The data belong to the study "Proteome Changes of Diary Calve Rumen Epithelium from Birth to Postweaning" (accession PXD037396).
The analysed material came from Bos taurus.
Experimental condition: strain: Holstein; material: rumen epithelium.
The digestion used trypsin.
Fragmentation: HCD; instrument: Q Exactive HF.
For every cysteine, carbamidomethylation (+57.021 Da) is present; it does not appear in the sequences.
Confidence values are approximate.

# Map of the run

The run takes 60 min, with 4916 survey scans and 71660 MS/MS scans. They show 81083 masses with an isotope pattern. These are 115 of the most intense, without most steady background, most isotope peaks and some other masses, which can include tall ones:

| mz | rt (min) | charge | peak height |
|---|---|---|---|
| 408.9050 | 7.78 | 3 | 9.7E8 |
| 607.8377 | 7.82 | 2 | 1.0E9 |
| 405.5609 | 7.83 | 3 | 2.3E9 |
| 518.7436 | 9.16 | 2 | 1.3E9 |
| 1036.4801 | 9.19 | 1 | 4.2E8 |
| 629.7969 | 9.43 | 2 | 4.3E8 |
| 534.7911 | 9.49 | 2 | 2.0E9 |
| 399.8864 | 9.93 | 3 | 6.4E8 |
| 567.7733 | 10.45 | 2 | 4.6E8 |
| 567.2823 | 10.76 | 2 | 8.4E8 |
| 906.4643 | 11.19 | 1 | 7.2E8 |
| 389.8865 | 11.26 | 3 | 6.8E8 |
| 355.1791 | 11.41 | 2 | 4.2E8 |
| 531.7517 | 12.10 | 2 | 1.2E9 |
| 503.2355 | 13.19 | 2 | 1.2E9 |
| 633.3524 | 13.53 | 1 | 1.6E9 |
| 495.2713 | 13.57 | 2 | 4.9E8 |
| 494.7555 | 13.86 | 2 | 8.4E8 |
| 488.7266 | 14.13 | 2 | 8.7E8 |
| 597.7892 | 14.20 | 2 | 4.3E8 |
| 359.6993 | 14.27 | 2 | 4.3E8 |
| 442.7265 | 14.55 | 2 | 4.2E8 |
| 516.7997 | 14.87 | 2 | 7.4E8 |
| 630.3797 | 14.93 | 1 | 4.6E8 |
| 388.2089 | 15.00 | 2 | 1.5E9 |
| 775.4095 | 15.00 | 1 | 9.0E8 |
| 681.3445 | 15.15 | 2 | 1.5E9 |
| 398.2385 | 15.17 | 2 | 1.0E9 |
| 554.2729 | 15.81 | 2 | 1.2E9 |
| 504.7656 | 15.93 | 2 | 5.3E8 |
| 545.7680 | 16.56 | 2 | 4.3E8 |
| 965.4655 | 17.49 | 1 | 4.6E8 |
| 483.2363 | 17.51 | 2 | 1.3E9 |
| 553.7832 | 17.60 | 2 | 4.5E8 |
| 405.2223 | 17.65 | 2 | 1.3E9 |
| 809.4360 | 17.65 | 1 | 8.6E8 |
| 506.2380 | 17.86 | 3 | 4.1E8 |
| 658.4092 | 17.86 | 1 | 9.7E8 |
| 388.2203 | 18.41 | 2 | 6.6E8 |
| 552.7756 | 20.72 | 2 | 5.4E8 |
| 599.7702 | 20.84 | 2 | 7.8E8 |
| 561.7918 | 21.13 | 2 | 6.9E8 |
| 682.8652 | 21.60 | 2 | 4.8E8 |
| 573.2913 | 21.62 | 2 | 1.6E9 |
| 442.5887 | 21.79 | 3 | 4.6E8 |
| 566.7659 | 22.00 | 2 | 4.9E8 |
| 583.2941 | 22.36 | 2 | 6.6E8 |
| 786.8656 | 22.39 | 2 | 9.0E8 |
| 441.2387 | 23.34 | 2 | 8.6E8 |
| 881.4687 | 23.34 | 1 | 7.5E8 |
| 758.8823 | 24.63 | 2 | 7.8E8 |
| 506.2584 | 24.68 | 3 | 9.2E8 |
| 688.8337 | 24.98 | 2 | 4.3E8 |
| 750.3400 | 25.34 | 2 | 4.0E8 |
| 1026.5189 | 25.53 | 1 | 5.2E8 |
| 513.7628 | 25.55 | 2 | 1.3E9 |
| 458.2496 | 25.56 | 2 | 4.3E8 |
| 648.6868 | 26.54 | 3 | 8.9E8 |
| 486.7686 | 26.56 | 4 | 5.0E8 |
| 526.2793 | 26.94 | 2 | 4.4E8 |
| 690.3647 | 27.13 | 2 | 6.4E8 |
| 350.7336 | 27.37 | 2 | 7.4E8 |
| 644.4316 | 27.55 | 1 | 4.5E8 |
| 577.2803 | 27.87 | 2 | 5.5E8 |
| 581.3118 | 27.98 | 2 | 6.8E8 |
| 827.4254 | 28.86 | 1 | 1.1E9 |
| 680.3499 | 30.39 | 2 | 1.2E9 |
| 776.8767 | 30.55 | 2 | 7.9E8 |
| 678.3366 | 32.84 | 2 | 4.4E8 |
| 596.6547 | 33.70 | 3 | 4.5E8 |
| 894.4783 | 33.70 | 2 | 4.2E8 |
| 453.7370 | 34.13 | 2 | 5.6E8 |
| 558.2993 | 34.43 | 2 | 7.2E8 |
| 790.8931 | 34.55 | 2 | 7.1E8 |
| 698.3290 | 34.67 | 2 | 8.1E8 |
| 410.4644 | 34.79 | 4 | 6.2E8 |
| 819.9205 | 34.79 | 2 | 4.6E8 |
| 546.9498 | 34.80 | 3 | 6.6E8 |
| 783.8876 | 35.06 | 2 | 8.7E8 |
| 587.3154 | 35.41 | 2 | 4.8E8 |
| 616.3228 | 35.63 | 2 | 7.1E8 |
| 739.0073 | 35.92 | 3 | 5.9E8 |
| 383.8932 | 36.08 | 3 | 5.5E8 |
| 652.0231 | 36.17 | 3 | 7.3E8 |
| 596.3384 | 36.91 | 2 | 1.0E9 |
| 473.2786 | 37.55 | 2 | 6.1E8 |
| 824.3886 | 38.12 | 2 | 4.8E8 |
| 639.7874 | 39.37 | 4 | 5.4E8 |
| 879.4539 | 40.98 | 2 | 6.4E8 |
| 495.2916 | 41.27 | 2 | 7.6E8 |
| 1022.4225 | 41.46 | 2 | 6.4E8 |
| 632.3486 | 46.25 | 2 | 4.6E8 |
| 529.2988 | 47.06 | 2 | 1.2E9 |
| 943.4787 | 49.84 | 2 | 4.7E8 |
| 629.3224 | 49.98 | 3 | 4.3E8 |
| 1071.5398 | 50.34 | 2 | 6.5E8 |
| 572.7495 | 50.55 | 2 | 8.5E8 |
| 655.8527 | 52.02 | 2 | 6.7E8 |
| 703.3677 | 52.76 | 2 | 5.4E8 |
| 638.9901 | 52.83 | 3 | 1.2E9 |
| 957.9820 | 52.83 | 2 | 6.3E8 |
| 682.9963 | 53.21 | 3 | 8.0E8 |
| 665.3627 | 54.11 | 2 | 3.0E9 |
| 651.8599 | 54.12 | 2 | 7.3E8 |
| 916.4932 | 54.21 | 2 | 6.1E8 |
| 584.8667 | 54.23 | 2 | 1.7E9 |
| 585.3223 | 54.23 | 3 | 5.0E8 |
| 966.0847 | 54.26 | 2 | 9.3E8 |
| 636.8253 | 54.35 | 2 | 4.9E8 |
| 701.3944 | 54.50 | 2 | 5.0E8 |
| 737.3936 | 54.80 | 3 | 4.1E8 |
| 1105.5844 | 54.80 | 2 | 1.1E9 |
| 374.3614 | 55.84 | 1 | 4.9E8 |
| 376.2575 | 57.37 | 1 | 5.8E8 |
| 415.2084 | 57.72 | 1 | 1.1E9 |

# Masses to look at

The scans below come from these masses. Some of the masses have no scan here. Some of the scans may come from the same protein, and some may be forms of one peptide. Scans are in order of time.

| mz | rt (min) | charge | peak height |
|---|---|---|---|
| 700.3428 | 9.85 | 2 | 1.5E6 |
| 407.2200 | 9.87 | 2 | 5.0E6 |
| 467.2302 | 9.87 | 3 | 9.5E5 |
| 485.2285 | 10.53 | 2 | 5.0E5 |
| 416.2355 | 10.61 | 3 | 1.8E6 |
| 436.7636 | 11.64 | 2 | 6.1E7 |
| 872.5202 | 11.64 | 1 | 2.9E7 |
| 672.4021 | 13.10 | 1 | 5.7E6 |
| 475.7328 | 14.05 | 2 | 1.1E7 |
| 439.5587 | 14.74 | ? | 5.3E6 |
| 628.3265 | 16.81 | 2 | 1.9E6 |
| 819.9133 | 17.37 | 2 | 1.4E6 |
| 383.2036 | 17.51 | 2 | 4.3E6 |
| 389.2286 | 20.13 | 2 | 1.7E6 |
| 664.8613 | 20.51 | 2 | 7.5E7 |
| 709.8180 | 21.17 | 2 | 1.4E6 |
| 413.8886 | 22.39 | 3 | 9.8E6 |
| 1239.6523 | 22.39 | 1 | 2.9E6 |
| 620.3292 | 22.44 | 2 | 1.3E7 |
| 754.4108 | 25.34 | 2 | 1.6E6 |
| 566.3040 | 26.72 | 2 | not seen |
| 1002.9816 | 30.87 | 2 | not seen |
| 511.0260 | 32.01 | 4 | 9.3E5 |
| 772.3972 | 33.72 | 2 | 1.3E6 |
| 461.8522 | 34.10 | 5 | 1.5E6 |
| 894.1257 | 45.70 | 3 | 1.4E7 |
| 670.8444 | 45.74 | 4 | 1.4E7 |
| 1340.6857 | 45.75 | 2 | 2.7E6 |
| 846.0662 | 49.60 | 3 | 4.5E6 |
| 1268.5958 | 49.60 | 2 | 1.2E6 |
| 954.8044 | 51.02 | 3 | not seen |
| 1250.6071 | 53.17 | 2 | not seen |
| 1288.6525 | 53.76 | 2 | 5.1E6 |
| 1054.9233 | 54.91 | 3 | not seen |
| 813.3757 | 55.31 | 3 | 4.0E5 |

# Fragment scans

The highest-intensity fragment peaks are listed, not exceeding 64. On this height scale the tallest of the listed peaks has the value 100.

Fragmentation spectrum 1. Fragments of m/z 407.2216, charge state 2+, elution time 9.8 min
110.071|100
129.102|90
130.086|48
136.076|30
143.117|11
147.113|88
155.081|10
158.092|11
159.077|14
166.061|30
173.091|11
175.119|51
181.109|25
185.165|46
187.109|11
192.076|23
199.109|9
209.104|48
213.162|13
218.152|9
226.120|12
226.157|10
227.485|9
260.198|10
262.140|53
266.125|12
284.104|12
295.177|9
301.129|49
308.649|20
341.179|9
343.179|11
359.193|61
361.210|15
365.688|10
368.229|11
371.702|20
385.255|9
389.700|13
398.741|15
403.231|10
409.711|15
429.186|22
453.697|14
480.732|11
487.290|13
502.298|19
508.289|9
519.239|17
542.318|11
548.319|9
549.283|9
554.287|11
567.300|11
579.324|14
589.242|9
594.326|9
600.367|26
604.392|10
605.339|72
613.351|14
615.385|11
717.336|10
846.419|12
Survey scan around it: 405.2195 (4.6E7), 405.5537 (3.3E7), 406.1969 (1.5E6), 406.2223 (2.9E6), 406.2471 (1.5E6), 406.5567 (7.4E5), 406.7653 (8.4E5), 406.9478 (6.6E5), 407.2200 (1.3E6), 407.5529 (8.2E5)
Fragment assignments:
H immonium: 110.071
Y immonium: 136.076
y1-NH3+: 158.092
y1+: 175.119
a2+: 181.109
b2+: 209.104
b3+: 266.125
y3-NH3+: 368.229
y6++: 371.702
y3+: 385.255
b4+: 429.186
y4+: 548.319
y5+: 605.339
Proposed peptide: AHGYPLR
Est. probability: 99%
Alternative assignments: -
Source protein: Tenascin XB (TNXB, A0AAA9RSG2)

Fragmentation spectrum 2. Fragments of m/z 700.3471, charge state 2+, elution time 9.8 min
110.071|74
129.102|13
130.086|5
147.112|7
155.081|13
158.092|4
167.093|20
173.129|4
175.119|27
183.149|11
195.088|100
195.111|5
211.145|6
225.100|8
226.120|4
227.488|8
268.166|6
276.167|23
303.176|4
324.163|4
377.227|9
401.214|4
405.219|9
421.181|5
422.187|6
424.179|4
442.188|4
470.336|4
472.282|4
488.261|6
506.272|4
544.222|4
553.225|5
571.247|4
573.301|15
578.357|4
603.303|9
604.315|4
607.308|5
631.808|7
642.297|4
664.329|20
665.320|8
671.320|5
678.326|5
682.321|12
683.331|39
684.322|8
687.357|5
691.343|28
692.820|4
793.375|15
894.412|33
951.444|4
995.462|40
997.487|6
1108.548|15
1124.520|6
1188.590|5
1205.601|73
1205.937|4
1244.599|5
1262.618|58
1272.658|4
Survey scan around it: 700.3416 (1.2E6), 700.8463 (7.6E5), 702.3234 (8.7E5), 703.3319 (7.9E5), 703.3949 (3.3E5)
Fragment assignments:
H immonium: 110.071
int. GP: 155.081
y1-NH3+: 158.092
a2+: 167.093
y1+: 175.119
int. PL-CO: 183.149
b2+: 195.088
int. PL: 211.145
int. GPL: 268.166
y2+: 276.167
a4+: 377.227
b4+: 405.219
b5-H2O+: 488.261
b5+: 506.272
y11++: 603.303
b6+: 607.308
y12++: 631.808
y6+: 664.329
precursor-H2O++: 691.343
b8+: 793.375
y8+: 894.412
b10+: 995.462
y10+: 1108.548
b11+: 1124.520
y11-NH3+: 1188.590
y11+: 1205.601
y12-H2O+: 1244.599
y12+: 1262.618
Proposed peptide: HGPLTTEGTTETR
Est. probability: 99%
Alternative assignments: -
Source protein: Tenascin XB (TNXB, A0AAA9RSG2)

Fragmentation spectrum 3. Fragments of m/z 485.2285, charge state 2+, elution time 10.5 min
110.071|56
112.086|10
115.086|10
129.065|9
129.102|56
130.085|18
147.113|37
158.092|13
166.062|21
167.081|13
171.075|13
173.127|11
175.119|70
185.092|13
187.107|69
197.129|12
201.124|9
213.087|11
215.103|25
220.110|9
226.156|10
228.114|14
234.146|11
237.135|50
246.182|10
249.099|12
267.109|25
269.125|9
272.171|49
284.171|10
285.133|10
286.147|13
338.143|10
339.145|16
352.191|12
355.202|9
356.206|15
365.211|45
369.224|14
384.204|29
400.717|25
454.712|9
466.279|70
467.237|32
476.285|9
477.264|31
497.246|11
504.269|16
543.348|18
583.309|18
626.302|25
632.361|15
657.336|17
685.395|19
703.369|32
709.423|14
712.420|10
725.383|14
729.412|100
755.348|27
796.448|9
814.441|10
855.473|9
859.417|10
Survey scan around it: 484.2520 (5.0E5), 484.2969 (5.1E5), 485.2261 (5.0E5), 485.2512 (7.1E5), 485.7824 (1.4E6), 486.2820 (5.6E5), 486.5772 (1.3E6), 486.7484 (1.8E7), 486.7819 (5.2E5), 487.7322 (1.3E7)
Fragment assignments:
R-NH3 immonium: 112.086
y1-NH3+: 158.092
y1+: 175.119
a2+: 187.107
b2+: 215.103
y2+: 272.171
y3+: 369.224
y4+: 466.279
y5+: 626.302
y6+: 755.348
Proposed peptide: DVECPPPR
Est. probability: 99%
Alternative assignments: -
Source protein: Lysine--tRNA ligase (KARS1, F1MMK8)
Probably mixed in: AGIPKEEVK/2 at m/z 485.78, with b2+ 129.065, y1+ 147.113, y2+ 246.182, y4+ 504.269, y5+ 632.361, b7+ 725.383, y6+ 729.412

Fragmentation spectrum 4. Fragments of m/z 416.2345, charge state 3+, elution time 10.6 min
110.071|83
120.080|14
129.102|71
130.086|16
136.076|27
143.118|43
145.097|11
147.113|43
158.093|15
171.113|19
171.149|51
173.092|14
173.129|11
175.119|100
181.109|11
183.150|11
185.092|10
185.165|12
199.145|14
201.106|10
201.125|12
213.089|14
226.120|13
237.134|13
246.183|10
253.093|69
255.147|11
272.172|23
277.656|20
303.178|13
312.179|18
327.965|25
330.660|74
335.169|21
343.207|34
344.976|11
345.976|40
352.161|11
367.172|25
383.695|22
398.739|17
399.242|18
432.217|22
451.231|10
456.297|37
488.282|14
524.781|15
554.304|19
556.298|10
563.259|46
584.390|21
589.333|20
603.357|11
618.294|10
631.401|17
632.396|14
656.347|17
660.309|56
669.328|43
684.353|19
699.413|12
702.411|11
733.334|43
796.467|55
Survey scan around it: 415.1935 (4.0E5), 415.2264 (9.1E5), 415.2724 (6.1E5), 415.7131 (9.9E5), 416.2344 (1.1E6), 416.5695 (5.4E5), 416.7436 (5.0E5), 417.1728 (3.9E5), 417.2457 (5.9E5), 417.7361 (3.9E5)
Fragment assignments:
H immonium: 110.071
y1-NH3+: 158.093
a2+: 171.149
y1+: 175.119
b2+: 199.145
b4++: 226.120
y2-NH3+: 255.147
y2+: 272.172
y3+: 343.207
int. VHD: 352.161
y7++: 398.739
b4+: 451.231
y4+: 456.297
y9++: 524.781
y5+: 584.390
y6+: 699.413
y7+: 796.467
Proposed peptide: VVHDPDKLAPR
Est. probability: 99%
Alternative assignments: -
Source protein: Mitochondrial inner membrane protein OXA1L (OXA1L, Q3SYV3)

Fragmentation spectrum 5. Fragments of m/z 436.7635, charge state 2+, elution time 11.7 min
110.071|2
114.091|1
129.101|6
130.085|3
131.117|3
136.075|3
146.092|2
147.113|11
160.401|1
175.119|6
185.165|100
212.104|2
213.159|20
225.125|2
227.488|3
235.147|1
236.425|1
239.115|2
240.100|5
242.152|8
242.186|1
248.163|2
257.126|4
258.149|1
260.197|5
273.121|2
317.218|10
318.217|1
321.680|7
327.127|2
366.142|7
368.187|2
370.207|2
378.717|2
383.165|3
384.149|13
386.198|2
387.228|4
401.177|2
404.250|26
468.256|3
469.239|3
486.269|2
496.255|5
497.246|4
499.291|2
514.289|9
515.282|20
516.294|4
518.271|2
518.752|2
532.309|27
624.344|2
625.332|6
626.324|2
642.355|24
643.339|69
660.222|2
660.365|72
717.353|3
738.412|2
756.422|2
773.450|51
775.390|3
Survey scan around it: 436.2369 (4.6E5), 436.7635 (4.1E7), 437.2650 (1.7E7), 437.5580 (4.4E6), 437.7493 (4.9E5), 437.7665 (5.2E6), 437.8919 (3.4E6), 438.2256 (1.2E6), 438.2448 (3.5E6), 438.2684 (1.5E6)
Fragment assignments:
y1-H2O+: 129.101
y1-NH3+: 130.085
y1+: 147.113
a2+: 185.165
b2+: 213.159
y2-H2O+: 242.186
int. QQ: 257.126
y2+: 260.197
int. QSG: 273.121
y3+: 317.218
y6-H2O++: 321.680
int. LQQ: 370.207
y7-NH3++: 378.717
y7++: 387.228
int. QQSG: 401.177
y4+: 404.250
y5-NH3+: 515.282
y5+: 532.309
y6-H2O+: 642.355
y6-NH3+: 643.339
y6+: 660.365
y7-NH3+: 756.422
y7+: 773.450
Proposed peptide: VLQQSGLK
Est. probability: 99%
Alternative assignments: -
Source protein: Flavin reductase (NADPH) (BLVRB, P52556)

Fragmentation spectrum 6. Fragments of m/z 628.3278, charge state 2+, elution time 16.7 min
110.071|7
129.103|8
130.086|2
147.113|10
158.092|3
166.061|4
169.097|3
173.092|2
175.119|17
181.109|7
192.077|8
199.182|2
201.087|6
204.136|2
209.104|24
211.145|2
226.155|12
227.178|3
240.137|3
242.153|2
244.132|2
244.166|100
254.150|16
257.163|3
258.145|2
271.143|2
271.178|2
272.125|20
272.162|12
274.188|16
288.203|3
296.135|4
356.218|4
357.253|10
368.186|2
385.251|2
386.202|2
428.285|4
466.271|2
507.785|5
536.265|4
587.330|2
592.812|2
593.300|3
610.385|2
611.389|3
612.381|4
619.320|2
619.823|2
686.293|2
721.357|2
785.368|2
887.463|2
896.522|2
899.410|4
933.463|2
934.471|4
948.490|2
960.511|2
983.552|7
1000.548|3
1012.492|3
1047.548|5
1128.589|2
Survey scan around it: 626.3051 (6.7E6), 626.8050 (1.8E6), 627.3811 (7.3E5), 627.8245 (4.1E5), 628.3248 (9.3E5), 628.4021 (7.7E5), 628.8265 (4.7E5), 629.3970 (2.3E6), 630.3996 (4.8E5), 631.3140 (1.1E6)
Fragment assignments:
H immonium: 110.071
y1-H2O+: 129.103
y1-NH3+: 130.086
y1+: 147.113
a2+: 181.109
b2+: 209.104
int. LP: 211.145
y2-H2O+: 226.155
y2+: 244.166
int. GVN: 271.143
b3+: 296.135
y3+: 357.253
y11++: 592.812
precursor-H2O++: 619.320
precursor-NH3++: 619.823
b7+: 686.293
b8+: 785.368
y9-CH4SO+: 896.522
b9+: 899.410
b10-CH4SO+: 948.490
y9+: 960.511
y10-CH4SO+: 983.552
b10+: 1012.492
y10+: 1047.548
Proposed peptide: AHSSM[Oxidation]VGVNLPK
Est. probability: 99%
Alternative assignments: -
Source protein: Phosphoglycerate kinase 1 (PGK1, Q3T0P6)

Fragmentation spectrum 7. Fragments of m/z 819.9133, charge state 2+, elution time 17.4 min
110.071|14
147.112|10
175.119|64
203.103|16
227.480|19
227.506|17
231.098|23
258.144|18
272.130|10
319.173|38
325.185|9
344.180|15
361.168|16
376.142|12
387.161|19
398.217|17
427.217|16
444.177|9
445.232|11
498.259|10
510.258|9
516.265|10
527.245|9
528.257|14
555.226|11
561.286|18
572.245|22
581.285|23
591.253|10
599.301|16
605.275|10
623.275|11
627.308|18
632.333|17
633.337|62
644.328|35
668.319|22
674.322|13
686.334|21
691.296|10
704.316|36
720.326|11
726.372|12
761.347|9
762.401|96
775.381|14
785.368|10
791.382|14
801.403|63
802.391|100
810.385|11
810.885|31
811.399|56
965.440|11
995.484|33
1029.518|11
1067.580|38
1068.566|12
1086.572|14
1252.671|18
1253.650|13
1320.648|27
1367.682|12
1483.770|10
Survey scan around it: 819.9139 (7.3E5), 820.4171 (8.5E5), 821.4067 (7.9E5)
Fragment assignments:
y1+: 175.119
b2+: 272.130
y3+: 319.173
int. PQV: 325.185
b3+: 387.161
b4+: 444.177
b9++: 498.259
b5-NH3+: 555.226
b5+: 572.245
y6-NH3+: 627.308
y6+: 644.328
y7-NH3+: 726.372
y14++: 762.401
precursor-NH3++: 811.399
b9+: 995.484
y10+: 1067.580
y12+: 1252.671
b12+: 1320.648
y13+: 1367.682
Proposed peptide: DRDGQPQVVPVEGSR
Est. probability: 99%
Alternative assignments: -
Source protein: Tenascin XB (TNXB, A0AAA9RSG2)

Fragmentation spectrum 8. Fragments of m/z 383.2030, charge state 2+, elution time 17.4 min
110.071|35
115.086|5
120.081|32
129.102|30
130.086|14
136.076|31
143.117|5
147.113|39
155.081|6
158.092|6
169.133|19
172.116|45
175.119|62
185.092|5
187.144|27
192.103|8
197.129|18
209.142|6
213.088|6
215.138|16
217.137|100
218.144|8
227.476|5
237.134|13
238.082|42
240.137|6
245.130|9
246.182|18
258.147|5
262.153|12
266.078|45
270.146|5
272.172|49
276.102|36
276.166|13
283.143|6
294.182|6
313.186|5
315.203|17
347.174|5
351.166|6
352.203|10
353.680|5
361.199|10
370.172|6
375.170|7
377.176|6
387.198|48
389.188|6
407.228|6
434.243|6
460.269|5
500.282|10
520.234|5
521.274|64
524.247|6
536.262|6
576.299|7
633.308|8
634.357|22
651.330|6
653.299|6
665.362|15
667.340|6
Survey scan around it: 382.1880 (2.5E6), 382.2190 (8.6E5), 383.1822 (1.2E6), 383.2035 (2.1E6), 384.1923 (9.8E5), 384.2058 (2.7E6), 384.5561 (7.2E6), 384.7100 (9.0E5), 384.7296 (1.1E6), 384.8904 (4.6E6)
Fragment assignments:
y1-H2O+: 129.102
y1-NH3+: 130.086
y1+: 147.113
a2+: 217.137
b2+: 245.130
y2+: 246.182
int. ISG: 258.147
int. SGM: 276.102
int. SGMV: 375.170
b4+: 389.188
y4+: 434.243
b5+: 520.234
y5+: 521.274
y6+: 634.357
Proposed peptide: MISGMVK
Est. probability: 99%
Alternative assignments: -
Source protein: Lysine--tRNA ligase (KARS1, F1MMK8)

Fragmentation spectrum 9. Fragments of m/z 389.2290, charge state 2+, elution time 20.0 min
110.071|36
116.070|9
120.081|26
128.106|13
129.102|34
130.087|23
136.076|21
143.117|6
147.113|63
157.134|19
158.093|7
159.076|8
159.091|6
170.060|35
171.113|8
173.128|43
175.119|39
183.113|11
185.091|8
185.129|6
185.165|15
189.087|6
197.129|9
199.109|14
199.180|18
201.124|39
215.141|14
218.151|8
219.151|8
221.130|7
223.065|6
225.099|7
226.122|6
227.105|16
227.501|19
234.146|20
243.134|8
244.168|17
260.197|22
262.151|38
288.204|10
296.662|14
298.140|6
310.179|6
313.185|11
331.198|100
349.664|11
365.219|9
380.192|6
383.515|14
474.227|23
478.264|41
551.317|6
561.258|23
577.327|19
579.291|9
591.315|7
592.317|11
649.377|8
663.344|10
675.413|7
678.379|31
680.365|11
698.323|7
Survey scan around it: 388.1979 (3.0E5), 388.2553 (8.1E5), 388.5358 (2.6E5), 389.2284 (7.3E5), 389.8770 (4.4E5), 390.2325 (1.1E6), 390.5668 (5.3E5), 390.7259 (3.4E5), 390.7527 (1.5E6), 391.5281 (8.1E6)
Fragment assignments:
F immonium: 120.081
y1-H2O+: 129.102
y1-NH3+: 130.087
y1+: 147.113
a2+: 173.128
b2-H2O+: 183.113
b2+: 201.124
y2+: 234.146
y3-H2O+: 313.185
y3+: 331.198
y4+: 478.264
y5+: 577.327
y6+: 678.379
Proposed peptide: VTVFPSK
Est. probability: 99%
Alternative assignments: -
Source protein: Integrin alpha-6 (ITGA6, A0AAA9SAT9)

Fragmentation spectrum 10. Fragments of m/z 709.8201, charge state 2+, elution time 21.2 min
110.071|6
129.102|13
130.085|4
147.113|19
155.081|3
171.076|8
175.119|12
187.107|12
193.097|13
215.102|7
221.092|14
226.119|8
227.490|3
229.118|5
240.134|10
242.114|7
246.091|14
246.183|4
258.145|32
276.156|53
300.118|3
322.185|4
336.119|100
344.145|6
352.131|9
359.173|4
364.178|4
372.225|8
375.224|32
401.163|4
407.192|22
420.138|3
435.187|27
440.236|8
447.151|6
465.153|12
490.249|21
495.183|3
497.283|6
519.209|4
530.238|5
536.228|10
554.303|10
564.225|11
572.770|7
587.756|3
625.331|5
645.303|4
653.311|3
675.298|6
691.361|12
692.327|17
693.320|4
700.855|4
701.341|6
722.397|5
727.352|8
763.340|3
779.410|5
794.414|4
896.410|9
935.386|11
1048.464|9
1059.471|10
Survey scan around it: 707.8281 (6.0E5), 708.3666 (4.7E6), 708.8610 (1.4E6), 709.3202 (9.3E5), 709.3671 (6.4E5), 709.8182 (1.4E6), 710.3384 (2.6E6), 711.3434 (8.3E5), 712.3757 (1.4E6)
Fragment assignments:
H immonium: 110.071
y1+: 175.119
b2+: 246.091
b3+: 359.173
y3+: 440.236
y8++: 530.238
y5-NH3+: 675.298
y5+: 692.327
y7+: 896.410
y8+: 1059.471
Proposed peptide: MNLYGFHDHQR with an M+1 precursor
Est. probability: 70%
Alternative assignments: another sequence or form 30%
Source protein: Tenascin XB (TNXB, A0AAA9RSG2), if the peptide is right

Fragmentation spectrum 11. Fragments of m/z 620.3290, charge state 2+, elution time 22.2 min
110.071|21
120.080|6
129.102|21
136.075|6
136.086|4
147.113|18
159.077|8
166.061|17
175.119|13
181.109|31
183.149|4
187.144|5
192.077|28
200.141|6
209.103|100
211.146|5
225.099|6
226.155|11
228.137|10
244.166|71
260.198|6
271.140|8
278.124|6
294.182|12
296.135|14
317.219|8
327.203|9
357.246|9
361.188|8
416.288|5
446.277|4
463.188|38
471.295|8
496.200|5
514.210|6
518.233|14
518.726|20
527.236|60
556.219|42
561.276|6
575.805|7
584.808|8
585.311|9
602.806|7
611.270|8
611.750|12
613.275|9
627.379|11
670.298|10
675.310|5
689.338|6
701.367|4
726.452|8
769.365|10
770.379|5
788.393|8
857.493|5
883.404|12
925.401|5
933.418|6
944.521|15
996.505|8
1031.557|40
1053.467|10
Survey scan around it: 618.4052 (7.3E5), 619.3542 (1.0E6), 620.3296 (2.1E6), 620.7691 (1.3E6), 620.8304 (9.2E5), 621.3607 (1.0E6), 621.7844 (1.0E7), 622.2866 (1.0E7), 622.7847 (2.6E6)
Relative to scan 6, this peptide measures about 16.00 Da lighter. The peaks in common include that scan's b2+, b3+, y1+, y2+ and y3+. Moved by the same mass: scan 6's b7+ to 670.298, b8+ to 769.365, b9+ to 883.404, b10+ to 996.505, y9+ to 944.521.
Fragment assignments:
H immonium: 110.071
y1-H2O+: 129.102
y1+: 147.113
a2+: 181.109
int. LP-CO: 183.149
int. NL-CO: 200.141
b2+: 209.103
int. LP: 211.146
int. HS: 225.099
y2-H2O+: 226.155
int. NL: 228.137
y2+: 244.166
int. GVN: 271.140
b3-H2O+: 278.124
b3+: 296.135
int. VNL: 327.203
y3+: 357.246
y4+: 471.295
b5-H2O+: 496.200
b5+: 514.210
y11-H2O++: 575.805
y11++: 584.808
y11++ isotope: 585.311
b6+: 613.275
y6+: 627.379
b7+: 670.298
y7+: 726.452
b8+: 769.365
y8+: 857.493
b9+: 883.404
y9+: 944.521
b10+: 996.505
y10+: 1031.557
Proposed peptide: AHSSMVGVNLPK
Est. probability: 99%
Alternative assignments: -
Source protein: Phosphoglycerate kinase 1 (PGK1, Q3T0P6)

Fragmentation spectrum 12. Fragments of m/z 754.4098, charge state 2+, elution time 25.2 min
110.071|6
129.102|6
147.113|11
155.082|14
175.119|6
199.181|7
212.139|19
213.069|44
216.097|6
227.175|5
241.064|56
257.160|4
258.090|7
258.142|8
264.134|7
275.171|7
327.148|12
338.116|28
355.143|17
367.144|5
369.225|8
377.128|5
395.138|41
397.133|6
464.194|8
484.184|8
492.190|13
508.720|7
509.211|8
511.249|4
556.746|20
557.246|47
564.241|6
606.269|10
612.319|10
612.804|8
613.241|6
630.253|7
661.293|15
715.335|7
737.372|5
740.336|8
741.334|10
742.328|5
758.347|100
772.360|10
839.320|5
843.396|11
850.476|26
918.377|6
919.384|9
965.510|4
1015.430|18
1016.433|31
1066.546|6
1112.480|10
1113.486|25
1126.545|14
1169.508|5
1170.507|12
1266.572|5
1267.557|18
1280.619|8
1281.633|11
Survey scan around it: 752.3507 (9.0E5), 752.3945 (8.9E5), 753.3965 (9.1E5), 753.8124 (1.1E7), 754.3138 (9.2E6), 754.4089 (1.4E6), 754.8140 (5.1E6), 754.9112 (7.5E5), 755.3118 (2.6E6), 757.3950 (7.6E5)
Fragment assignments:
y1+: 175.119
a2+: 199.181
b2+: 227.175
y3+: 369.225
b7-H2O+: 737.372
y8+: 850.476
y9+: 965.510
y10+: 1066.546
y12+: 1281.633
Proposed peptide: ILSQTDPSPVTPPR
Est. probability: 90%
Alternative assignments: -
Source protein: Tenascin XB (TNXB, A0AAA9RSG2)

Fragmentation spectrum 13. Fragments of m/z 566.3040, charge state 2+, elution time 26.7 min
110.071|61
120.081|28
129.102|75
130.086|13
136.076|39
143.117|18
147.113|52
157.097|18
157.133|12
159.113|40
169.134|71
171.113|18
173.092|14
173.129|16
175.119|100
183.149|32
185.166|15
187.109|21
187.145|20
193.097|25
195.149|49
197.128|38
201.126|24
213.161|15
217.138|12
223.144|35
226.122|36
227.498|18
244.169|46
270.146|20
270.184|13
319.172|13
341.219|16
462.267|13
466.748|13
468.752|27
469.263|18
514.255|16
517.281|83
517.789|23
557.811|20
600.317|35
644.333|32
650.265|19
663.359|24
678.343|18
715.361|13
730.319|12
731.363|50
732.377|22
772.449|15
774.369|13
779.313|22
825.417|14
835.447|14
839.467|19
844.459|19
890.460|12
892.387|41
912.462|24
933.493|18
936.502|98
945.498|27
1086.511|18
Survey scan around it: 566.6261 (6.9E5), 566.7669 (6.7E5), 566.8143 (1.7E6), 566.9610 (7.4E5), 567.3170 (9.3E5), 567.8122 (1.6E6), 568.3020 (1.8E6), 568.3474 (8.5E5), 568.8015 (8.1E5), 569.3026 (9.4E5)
Fragment assignments:
a2+: 159.113
y1+: 175.119
b2+: 187.109
b3-H2O+: 270.146
y3+: 319.172
y6+: 644.333
y7+: 731.363
y8+: 844.459
y9+: 945.498
Proposed peptide: SVTISPLDSGR
Est. probability: 99%
Alternative assignments: -
Source protein: Tenascin XB (TNXB, A0AAA9RSG2)

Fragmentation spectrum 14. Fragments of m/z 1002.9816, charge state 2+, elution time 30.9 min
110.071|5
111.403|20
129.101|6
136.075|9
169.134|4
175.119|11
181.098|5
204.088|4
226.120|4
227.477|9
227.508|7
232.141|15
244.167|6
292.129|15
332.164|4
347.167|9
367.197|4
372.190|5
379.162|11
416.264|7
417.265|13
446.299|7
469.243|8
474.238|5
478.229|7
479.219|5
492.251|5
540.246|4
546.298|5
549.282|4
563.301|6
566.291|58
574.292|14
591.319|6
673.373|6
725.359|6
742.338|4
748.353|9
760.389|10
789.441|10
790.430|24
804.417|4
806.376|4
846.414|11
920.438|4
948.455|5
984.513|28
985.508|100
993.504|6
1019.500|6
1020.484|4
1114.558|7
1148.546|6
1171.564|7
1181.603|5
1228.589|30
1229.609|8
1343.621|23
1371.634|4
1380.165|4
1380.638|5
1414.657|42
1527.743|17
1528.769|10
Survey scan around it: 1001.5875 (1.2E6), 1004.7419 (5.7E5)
Fragment assignments:
Y immonium: 136.075
y1+: 175.119
int. PQ: 226.120
y2+: 232.141
int. YQ: 292.129
b3-H2O+: 332.164
y3+: 347.167
int. SYQ: 379.162
b4+: 478.229
y5+: 574.292
b5+: 591.319
y6+: 673.373
y7+: 760.389
y9+: 985.508
y10+: 1114.558
y11+: 1171.564
y12+: 1228.589
y13+: 1343.621
y14+: 1414.657
y15+: 1527.743
Proposed peptide: VSYQLADGGEPQSVQVDGR
Est. probability: 99%
Alternative assignments: -
Source protein: Tenascin XB (TNXB, A0AAA9RSG2)

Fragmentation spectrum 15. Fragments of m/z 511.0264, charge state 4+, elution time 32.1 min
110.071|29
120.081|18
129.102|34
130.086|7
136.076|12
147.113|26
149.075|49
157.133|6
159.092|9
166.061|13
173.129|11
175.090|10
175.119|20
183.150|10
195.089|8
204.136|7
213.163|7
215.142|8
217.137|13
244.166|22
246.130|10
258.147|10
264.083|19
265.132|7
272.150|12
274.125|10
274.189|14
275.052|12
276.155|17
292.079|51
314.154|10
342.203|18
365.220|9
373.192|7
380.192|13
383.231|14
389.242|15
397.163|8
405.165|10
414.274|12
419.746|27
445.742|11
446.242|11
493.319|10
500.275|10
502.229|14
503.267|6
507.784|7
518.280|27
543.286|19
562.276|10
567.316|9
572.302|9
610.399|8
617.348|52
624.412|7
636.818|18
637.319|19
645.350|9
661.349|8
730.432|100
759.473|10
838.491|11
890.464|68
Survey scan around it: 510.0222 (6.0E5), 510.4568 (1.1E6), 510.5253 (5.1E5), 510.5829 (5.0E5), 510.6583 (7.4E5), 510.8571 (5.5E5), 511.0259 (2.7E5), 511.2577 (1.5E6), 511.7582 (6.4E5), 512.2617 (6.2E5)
Fragment assignments:
H immonium: 110.071
y1+: 175.119
y5++: 272.150
y2+: 274.189
y4+: 446.242
b14+++: 500.275
b10++: 507.784
y5+: 543.286
b11++: 572.302
b12++: 636.818
b12++ isotope: 637.319
Proposed peptide: LRVPEGPGAHEELLPGDVR
Est. probability: 90%
Alternative assignments: -
Source protein: Tenascin XB (TNXB, A0AAA9RSG2)

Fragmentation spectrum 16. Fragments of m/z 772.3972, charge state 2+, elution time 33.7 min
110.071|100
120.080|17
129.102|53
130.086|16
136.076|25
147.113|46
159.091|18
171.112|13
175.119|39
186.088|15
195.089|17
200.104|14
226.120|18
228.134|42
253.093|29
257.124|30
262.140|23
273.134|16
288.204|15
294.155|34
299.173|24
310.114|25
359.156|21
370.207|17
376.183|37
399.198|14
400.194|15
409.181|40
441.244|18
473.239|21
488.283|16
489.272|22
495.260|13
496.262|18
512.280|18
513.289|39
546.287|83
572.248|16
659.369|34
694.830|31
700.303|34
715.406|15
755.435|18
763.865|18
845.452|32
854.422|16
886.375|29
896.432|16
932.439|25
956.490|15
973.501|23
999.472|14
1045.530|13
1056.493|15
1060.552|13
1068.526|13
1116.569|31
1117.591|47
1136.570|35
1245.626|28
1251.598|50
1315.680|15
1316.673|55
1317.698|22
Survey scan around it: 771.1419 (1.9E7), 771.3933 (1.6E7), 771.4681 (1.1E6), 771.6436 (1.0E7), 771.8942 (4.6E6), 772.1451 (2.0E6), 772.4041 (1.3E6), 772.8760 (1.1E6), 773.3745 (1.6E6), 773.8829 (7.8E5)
Fragment assignments:
y1+: 175.119
b2+: 228.134
y2+: 288.204
b3+: 299.173
y4+: 488.283
y6+: 715.406
b10+: 1056.493
y10+: 1116.569
y11+: 1245.626
y12+: 1316.673
Proposed peptide: VQAQ[Deamidated]GCALQVAELR
Est. probability: 90%
Alternative assignments: -
Source protein: Aldehyde dehydrogenase family 16 member A1 (ALDH16A1, A6QR56)

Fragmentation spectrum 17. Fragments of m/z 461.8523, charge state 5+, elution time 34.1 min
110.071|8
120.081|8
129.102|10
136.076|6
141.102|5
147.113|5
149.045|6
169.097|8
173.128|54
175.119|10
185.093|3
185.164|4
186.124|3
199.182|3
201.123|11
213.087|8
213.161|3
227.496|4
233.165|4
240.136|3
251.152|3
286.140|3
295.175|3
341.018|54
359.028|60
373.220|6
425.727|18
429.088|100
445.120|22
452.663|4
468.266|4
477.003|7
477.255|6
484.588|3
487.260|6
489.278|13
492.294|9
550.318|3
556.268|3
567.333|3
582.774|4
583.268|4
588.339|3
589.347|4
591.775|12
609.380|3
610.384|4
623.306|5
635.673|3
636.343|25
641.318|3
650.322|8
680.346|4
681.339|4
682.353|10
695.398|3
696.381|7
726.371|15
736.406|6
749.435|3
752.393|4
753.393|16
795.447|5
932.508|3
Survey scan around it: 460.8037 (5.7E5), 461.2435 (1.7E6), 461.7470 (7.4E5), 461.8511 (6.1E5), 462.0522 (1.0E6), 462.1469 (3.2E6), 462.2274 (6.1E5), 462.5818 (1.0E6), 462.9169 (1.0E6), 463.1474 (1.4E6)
Fragment assignments:
H immonium: 110.071
Y immonium: 136.076
a2+: 173.128
y1+: 175.119
b2+: 201.123
y4+: 468.266
y13+++: 484.588
y5-NH3+: 550.318
y5+: 567.333
y17+++: 635.673
y6+: 696.381
y13++: 726.371
y7+: 795.447
y8+: 932.508
Proposed peptide: TVSLPDLKPGTTYHVEVHGVR
Est. probability: 90%
Alternative assignments: -
Source protein: Tenascin XB (TNXB, A0AAA9RSG2)

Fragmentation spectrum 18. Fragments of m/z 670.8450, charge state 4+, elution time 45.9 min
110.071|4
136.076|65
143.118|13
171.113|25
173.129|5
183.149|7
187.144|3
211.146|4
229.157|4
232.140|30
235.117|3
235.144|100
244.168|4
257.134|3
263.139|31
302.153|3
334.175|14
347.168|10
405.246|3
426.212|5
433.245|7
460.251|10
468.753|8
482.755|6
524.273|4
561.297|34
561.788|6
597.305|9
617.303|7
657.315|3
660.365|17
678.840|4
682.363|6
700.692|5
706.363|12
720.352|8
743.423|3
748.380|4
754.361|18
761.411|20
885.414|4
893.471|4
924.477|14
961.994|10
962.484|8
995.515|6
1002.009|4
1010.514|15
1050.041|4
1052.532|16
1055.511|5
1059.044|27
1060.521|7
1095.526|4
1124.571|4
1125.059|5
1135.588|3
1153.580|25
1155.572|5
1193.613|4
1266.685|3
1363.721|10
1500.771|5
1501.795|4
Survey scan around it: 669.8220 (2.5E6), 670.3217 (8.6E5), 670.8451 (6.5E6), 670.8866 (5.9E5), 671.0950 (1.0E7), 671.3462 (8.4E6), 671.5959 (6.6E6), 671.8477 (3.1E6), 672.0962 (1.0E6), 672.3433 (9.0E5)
Fragment assignments:
H immonium: 110.071
Y immonium: 136.076
int. VA-CO: 143.118
int. VA: 171.113
y2+: 232.140
int. PH: 235.117
a2+: 235.144
b2+: 263.139
int. AVM: 302.153
b3+: 334.175
y3+: 347.168
a4+: 405.246
b4+: 433.245
y4+: 460.251
b10-H2O++: 524.273
y5+: 561.297
int. PPHIGD: 617.303
y6+: 660.365
y13++: 682.363
y20+++: 706.363
y7+: 761.411
y17++: 893.471
y8+: 924.477
y18++: 961.994
y9+: 995.515
b19-H2O++: 1002.009
y19++: 1010.514
y20-H2O++: 1050.041
y10+: 1052.532
y20++: 1059.044
b20++: 1060.521
y21++: 1124.571
y11-H2O+: 1135.588
y11+: 1153.580
y12+: 1266.685
y13+: 1363.721
y14+: 1500.771
Proposed peptide: YVAVMPPHIGDHPLTGAYTVTLDGR
Est. probability: 99%
Alternative assignments: -
Source protein: Flavin reductase (NADPH) (BLVRB, P52556)

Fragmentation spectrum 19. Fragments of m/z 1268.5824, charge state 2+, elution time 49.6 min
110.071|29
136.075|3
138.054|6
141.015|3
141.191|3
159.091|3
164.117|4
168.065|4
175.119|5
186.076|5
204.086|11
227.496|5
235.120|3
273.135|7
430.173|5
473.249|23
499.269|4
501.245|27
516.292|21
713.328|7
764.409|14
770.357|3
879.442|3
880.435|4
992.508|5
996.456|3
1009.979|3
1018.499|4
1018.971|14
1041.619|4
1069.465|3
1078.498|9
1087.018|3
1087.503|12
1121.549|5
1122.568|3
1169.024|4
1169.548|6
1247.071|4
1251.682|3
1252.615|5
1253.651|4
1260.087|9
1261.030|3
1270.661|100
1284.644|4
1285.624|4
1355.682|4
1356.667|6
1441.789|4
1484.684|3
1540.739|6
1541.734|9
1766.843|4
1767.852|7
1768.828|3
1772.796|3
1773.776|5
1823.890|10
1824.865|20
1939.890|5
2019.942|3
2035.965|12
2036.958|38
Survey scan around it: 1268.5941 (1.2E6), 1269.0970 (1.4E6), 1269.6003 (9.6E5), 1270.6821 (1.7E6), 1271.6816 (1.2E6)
Fragment assignments:
H immonium: 110.071
Y immonium: 136.075
y1+: 175.119
y4-NH3+: 499.269
b4+: 501.245
y4+: 516.292
b6+: 713.328
y6+: 764.409
b7+: 770.357
y7+: 879.442
y8+: 992.508
b9+: 996.456
y18-NH3++: 1009.979
y18++: 1018.499
y19-NH3++: 1078.498
y19++: 1087.018
y9+: 1121.549
precursor-NH3++: 1260.087
y10+: 1284.644
y11+: 1355.682
y13+: 1540.739
y13+ isotope: 1541.734
y15+: 1766.843
y15+ isotope: 1767.852
b16+: 1772.796
y16+: 1823.890
y18+: 2035.965
Proposed peptide: VTYHPDGPEGQAYEIDFTPPFR
Est. probability: 90%
Alternative assignments: -
Source protein: Lysine--tRNA ligase (KARS1, F1MMK8)

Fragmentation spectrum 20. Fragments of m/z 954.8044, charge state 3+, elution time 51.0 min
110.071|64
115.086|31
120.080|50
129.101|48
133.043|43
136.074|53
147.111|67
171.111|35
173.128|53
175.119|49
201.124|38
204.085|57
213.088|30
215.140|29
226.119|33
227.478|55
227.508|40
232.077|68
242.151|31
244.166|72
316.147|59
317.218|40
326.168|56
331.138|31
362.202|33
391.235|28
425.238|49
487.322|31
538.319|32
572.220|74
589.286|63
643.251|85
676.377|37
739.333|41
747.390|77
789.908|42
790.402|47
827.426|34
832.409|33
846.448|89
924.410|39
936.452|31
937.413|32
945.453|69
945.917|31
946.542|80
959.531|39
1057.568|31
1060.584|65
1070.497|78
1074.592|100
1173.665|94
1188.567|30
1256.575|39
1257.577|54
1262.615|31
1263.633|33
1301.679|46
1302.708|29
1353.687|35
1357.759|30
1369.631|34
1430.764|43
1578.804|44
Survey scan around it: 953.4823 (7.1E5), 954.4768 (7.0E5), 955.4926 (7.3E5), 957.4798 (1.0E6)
Fragment assignments:
F immonium: 120.080
y1-H2O+: 129.101
C(cam) immonium: 133.043
Y immonium: 136.074
y1+: 147.111
b2+: 232.077
y7+: 747.390
y8+: 846.448
y9+: 959.531
y10+: 1060.584
y11+: 1173.665
y13+: 1357.759
Proposed peptide: ACFEYTAKPTGYN[Deamidated]PSITIVGTLEAEK with an M+1 precursor
Est. probability: 50%
Alternative assignments: ACFEYTAKPTGYNPSITIVGTLEAEK with an M+2 precursor 40%
Source protein: Integrin alpha-6 (ITGA6, A0AAA9SAT9)

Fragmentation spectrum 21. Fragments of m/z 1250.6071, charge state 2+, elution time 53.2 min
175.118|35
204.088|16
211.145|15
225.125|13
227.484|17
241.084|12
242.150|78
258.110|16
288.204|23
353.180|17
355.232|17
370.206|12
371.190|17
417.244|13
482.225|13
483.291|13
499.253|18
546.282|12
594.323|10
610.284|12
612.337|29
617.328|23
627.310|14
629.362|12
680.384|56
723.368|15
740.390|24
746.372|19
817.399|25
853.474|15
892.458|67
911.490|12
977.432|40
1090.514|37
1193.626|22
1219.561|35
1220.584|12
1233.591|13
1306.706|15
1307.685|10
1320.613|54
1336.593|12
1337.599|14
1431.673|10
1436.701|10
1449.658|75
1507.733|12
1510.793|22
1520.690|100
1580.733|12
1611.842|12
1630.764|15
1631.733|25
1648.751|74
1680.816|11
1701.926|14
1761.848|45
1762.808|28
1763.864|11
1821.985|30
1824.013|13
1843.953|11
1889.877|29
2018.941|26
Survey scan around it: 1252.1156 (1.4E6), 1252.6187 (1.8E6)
Fragment assignments:
y1+: 175.118
y2+: 288.204
y6+: 680.384
y8+: 892.458
y17++: 911.490
y11+: 1193.626
y12+: 1306.706
y14+: 1510.793
y15+: 1611.842
y17+: 1821.985
Proposed peptide: GFEESEPLTGFLTTVPDGPTHLR
Est. probability: 90%
Alternative assignments: -
Source protein: Tenascin XB (TNXB, A0AAA9RSG2)

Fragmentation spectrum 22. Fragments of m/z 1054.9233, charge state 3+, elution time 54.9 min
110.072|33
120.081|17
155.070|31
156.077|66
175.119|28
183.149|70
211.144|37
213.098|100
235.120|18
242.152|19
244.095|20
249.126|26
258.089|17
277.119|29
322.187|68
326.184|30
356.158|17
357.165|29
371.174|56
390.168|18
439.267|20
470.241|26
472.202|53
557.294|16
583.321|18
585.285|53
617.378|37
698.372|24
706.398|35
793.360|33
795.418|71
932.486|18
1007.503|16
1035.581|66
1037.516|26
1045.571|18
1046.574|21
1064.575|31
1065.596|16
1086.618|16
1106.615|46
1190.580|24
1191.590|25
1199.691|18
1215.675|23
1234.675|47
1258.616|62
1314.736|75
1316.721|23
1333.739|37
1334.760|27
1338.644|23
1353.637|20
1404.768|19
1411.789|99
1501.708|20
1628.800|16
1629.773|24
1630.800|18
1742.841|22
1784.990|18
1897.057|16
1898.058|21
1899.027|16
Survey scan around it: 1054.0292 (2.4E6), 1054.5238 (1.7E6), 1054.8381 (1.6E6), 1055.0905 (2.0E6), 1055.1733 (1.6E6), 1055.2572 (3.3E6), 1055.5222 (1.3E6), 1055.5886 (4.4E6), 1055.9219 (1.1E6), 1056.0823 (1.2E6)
Fragment assignments:
F immonium: 120.081
y1+: 175.119
y9+: 1035.581
b22++: 1064.575
y10+: 1106.615
y11+: 1234.675
y12-NH3+: 1316.721
y12+: 1333.739
y13+: 1404.768
Proposed peptide: KIALFGATGNTGLTTLAQAVQAGYEVTVLVR
Est. probability: 60%
Alternative assignments: another sequence or form 40%
Source protein: Flavin reductase (NADPH) (BLVRB, P52556), if the peptide is right

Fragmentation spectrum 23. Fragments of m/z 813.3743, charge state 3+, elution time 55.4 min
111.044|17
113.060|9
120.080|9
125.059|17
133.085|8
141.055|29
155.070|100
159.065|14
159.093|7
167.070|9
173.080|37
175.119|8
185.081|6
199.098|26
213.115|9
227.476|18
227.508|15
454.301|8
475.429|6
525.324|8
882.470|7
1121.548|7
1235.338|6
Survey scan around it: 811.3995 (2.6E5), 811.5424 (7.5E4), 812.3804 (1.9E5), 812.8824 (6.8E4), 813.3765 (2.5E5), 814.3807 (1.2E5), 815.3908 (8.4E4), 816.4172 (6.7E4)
Fragment assignments: none
Proposed peptide: not identified

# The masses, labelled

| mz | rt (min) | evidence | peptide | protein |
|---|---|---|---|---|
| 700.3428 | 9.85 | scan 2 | HGPLTTEGTTETR | TNXB |
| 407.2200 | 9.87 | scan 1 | AHGYPLR | TNXB |
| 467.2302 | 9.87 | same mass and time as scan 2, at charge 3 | HGPLTTEGTTETR | TNXB |
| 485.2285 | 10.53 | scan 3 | DVECPPPR | KARS1 |
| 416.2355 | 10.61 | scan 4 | VVHDPDKLAPR | OXA1L |
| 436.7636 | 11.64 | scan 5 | VLQQSGLK | BLVRB |
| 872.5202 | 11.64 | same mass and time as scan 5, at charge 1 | VLQQSGLK | BLVRB |
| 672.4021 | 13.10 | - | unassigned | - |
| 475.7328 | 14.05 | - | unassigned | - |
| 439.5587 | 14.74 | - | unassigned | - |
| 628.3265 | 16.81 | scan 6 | AHSSM[Oxidation]VGVNLPK | PGK1 |
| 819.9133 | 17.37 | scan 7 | DRDGQPQVVPVEGSR | TNXB |
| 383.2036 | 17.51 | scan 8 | MISGMVK | KARS1 |
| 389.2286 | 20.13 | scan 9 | VTVFPSK | ITGA6 |
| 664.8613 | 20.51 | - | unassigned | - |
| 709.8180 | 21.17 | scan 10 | MNLYGFHDHQR with an M+1 precursor (uncertain) | TNXB, if the peptide is right |
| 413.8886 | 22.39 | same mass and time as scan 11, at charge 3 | AHSSMVGVNLPK | PGK1 |
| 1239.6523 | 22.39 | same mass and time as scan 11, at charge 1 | AHSSMVGVNLPK | PGK1 |
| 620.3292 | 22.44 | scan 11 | AHSSMVGVNLPK | PGK1 |
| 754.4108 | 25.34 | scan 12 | ILSQTDPSPVTPPR | TNXB |
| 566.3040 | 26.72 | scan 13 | SVTISPLDSGR | TNXB |
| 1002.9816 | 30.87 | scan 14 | VSYQLADGGEPQSVQVDGR | TNXB |
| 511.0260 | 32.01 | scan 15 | LRVPEGPGAHEELLPGDVR | TNXB |
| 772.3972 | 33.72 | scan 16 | VQAQ[Deamidated]GCALQVAELR | ALDH16A1 |
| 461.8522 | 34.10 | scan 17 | TVSLPDLKPGTTYHVEVHGVR | TNXB |
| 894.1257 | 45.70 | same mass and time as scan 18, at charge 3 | YVAVMPPHIGDHPLTGAYTVTLDGR | BLVRB |
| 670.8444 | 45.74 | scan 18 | YVAVMPPHIGDHPLTGAYTVTLDGR | BLVRB |
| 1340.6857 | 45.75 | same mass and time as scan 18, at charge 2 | YVAVMPPHIGDHPLTGAYTVTLDGR | BLVRB |
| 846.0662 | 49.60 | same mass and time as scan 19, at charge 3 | VTYHPDGPEGQAYEIDFTPPFR | KARS1 |
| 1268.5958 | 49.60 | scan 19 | VTYHPDGPEGQAYEIDFTPPFR | KARS1 |
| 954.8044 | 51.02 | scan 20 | ACFEYTAKPTGYN[Deamidated]PSITIVGTLEAEK with an M+1 precursor (uncertain) | ITGA6 |
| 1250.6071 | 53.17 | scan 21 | GFEESEPLTGFLTTVPDGPTHLR | TNXB |
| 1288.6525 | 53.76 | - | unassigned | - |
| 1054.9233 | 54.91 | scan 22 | KIALFGATGNTGLTTLAQAVQAGYEVTVLVR (uncertain) | BLVRB, if the peptide is right |
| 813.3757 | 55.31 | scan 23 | unassigned | - |

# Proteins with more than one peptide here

- Scans 1, 2, 7, 12, 13, 14, 15, 17 and 21: 9 peptides of Tenascin XB (TNXB, A0AAA9RSG2). These scans cover residues 1014-1020, 1137-1157, 1240-1258, 1392-1405, 2100-2110, 2125-2137, 2187-2201, 3918-3936 and 3958-3980 of its 4372 residues. Scan 10 may belong here too.
- Scans 3, 8 and 19: 3 peptides of Lysine--tRNA ligase (KARS1, F1MMK8). These scans cover residues 537-543, 551-572 and 611-618 of its 777 residues.
- Scans 5 and 18: 2 peptides of Flavin reductase (NADPH) (BLVRB, P52556). These scans cover residues 138-170 of its 206 residues. Scan 22 may belong here too.
- Scans 9 and 20: 2 peptides of Integrin alpha-6 (ITGA6, A0AAA9SAT9). These scans cover residues 501-526 and 999-1005 of its 1073 residues.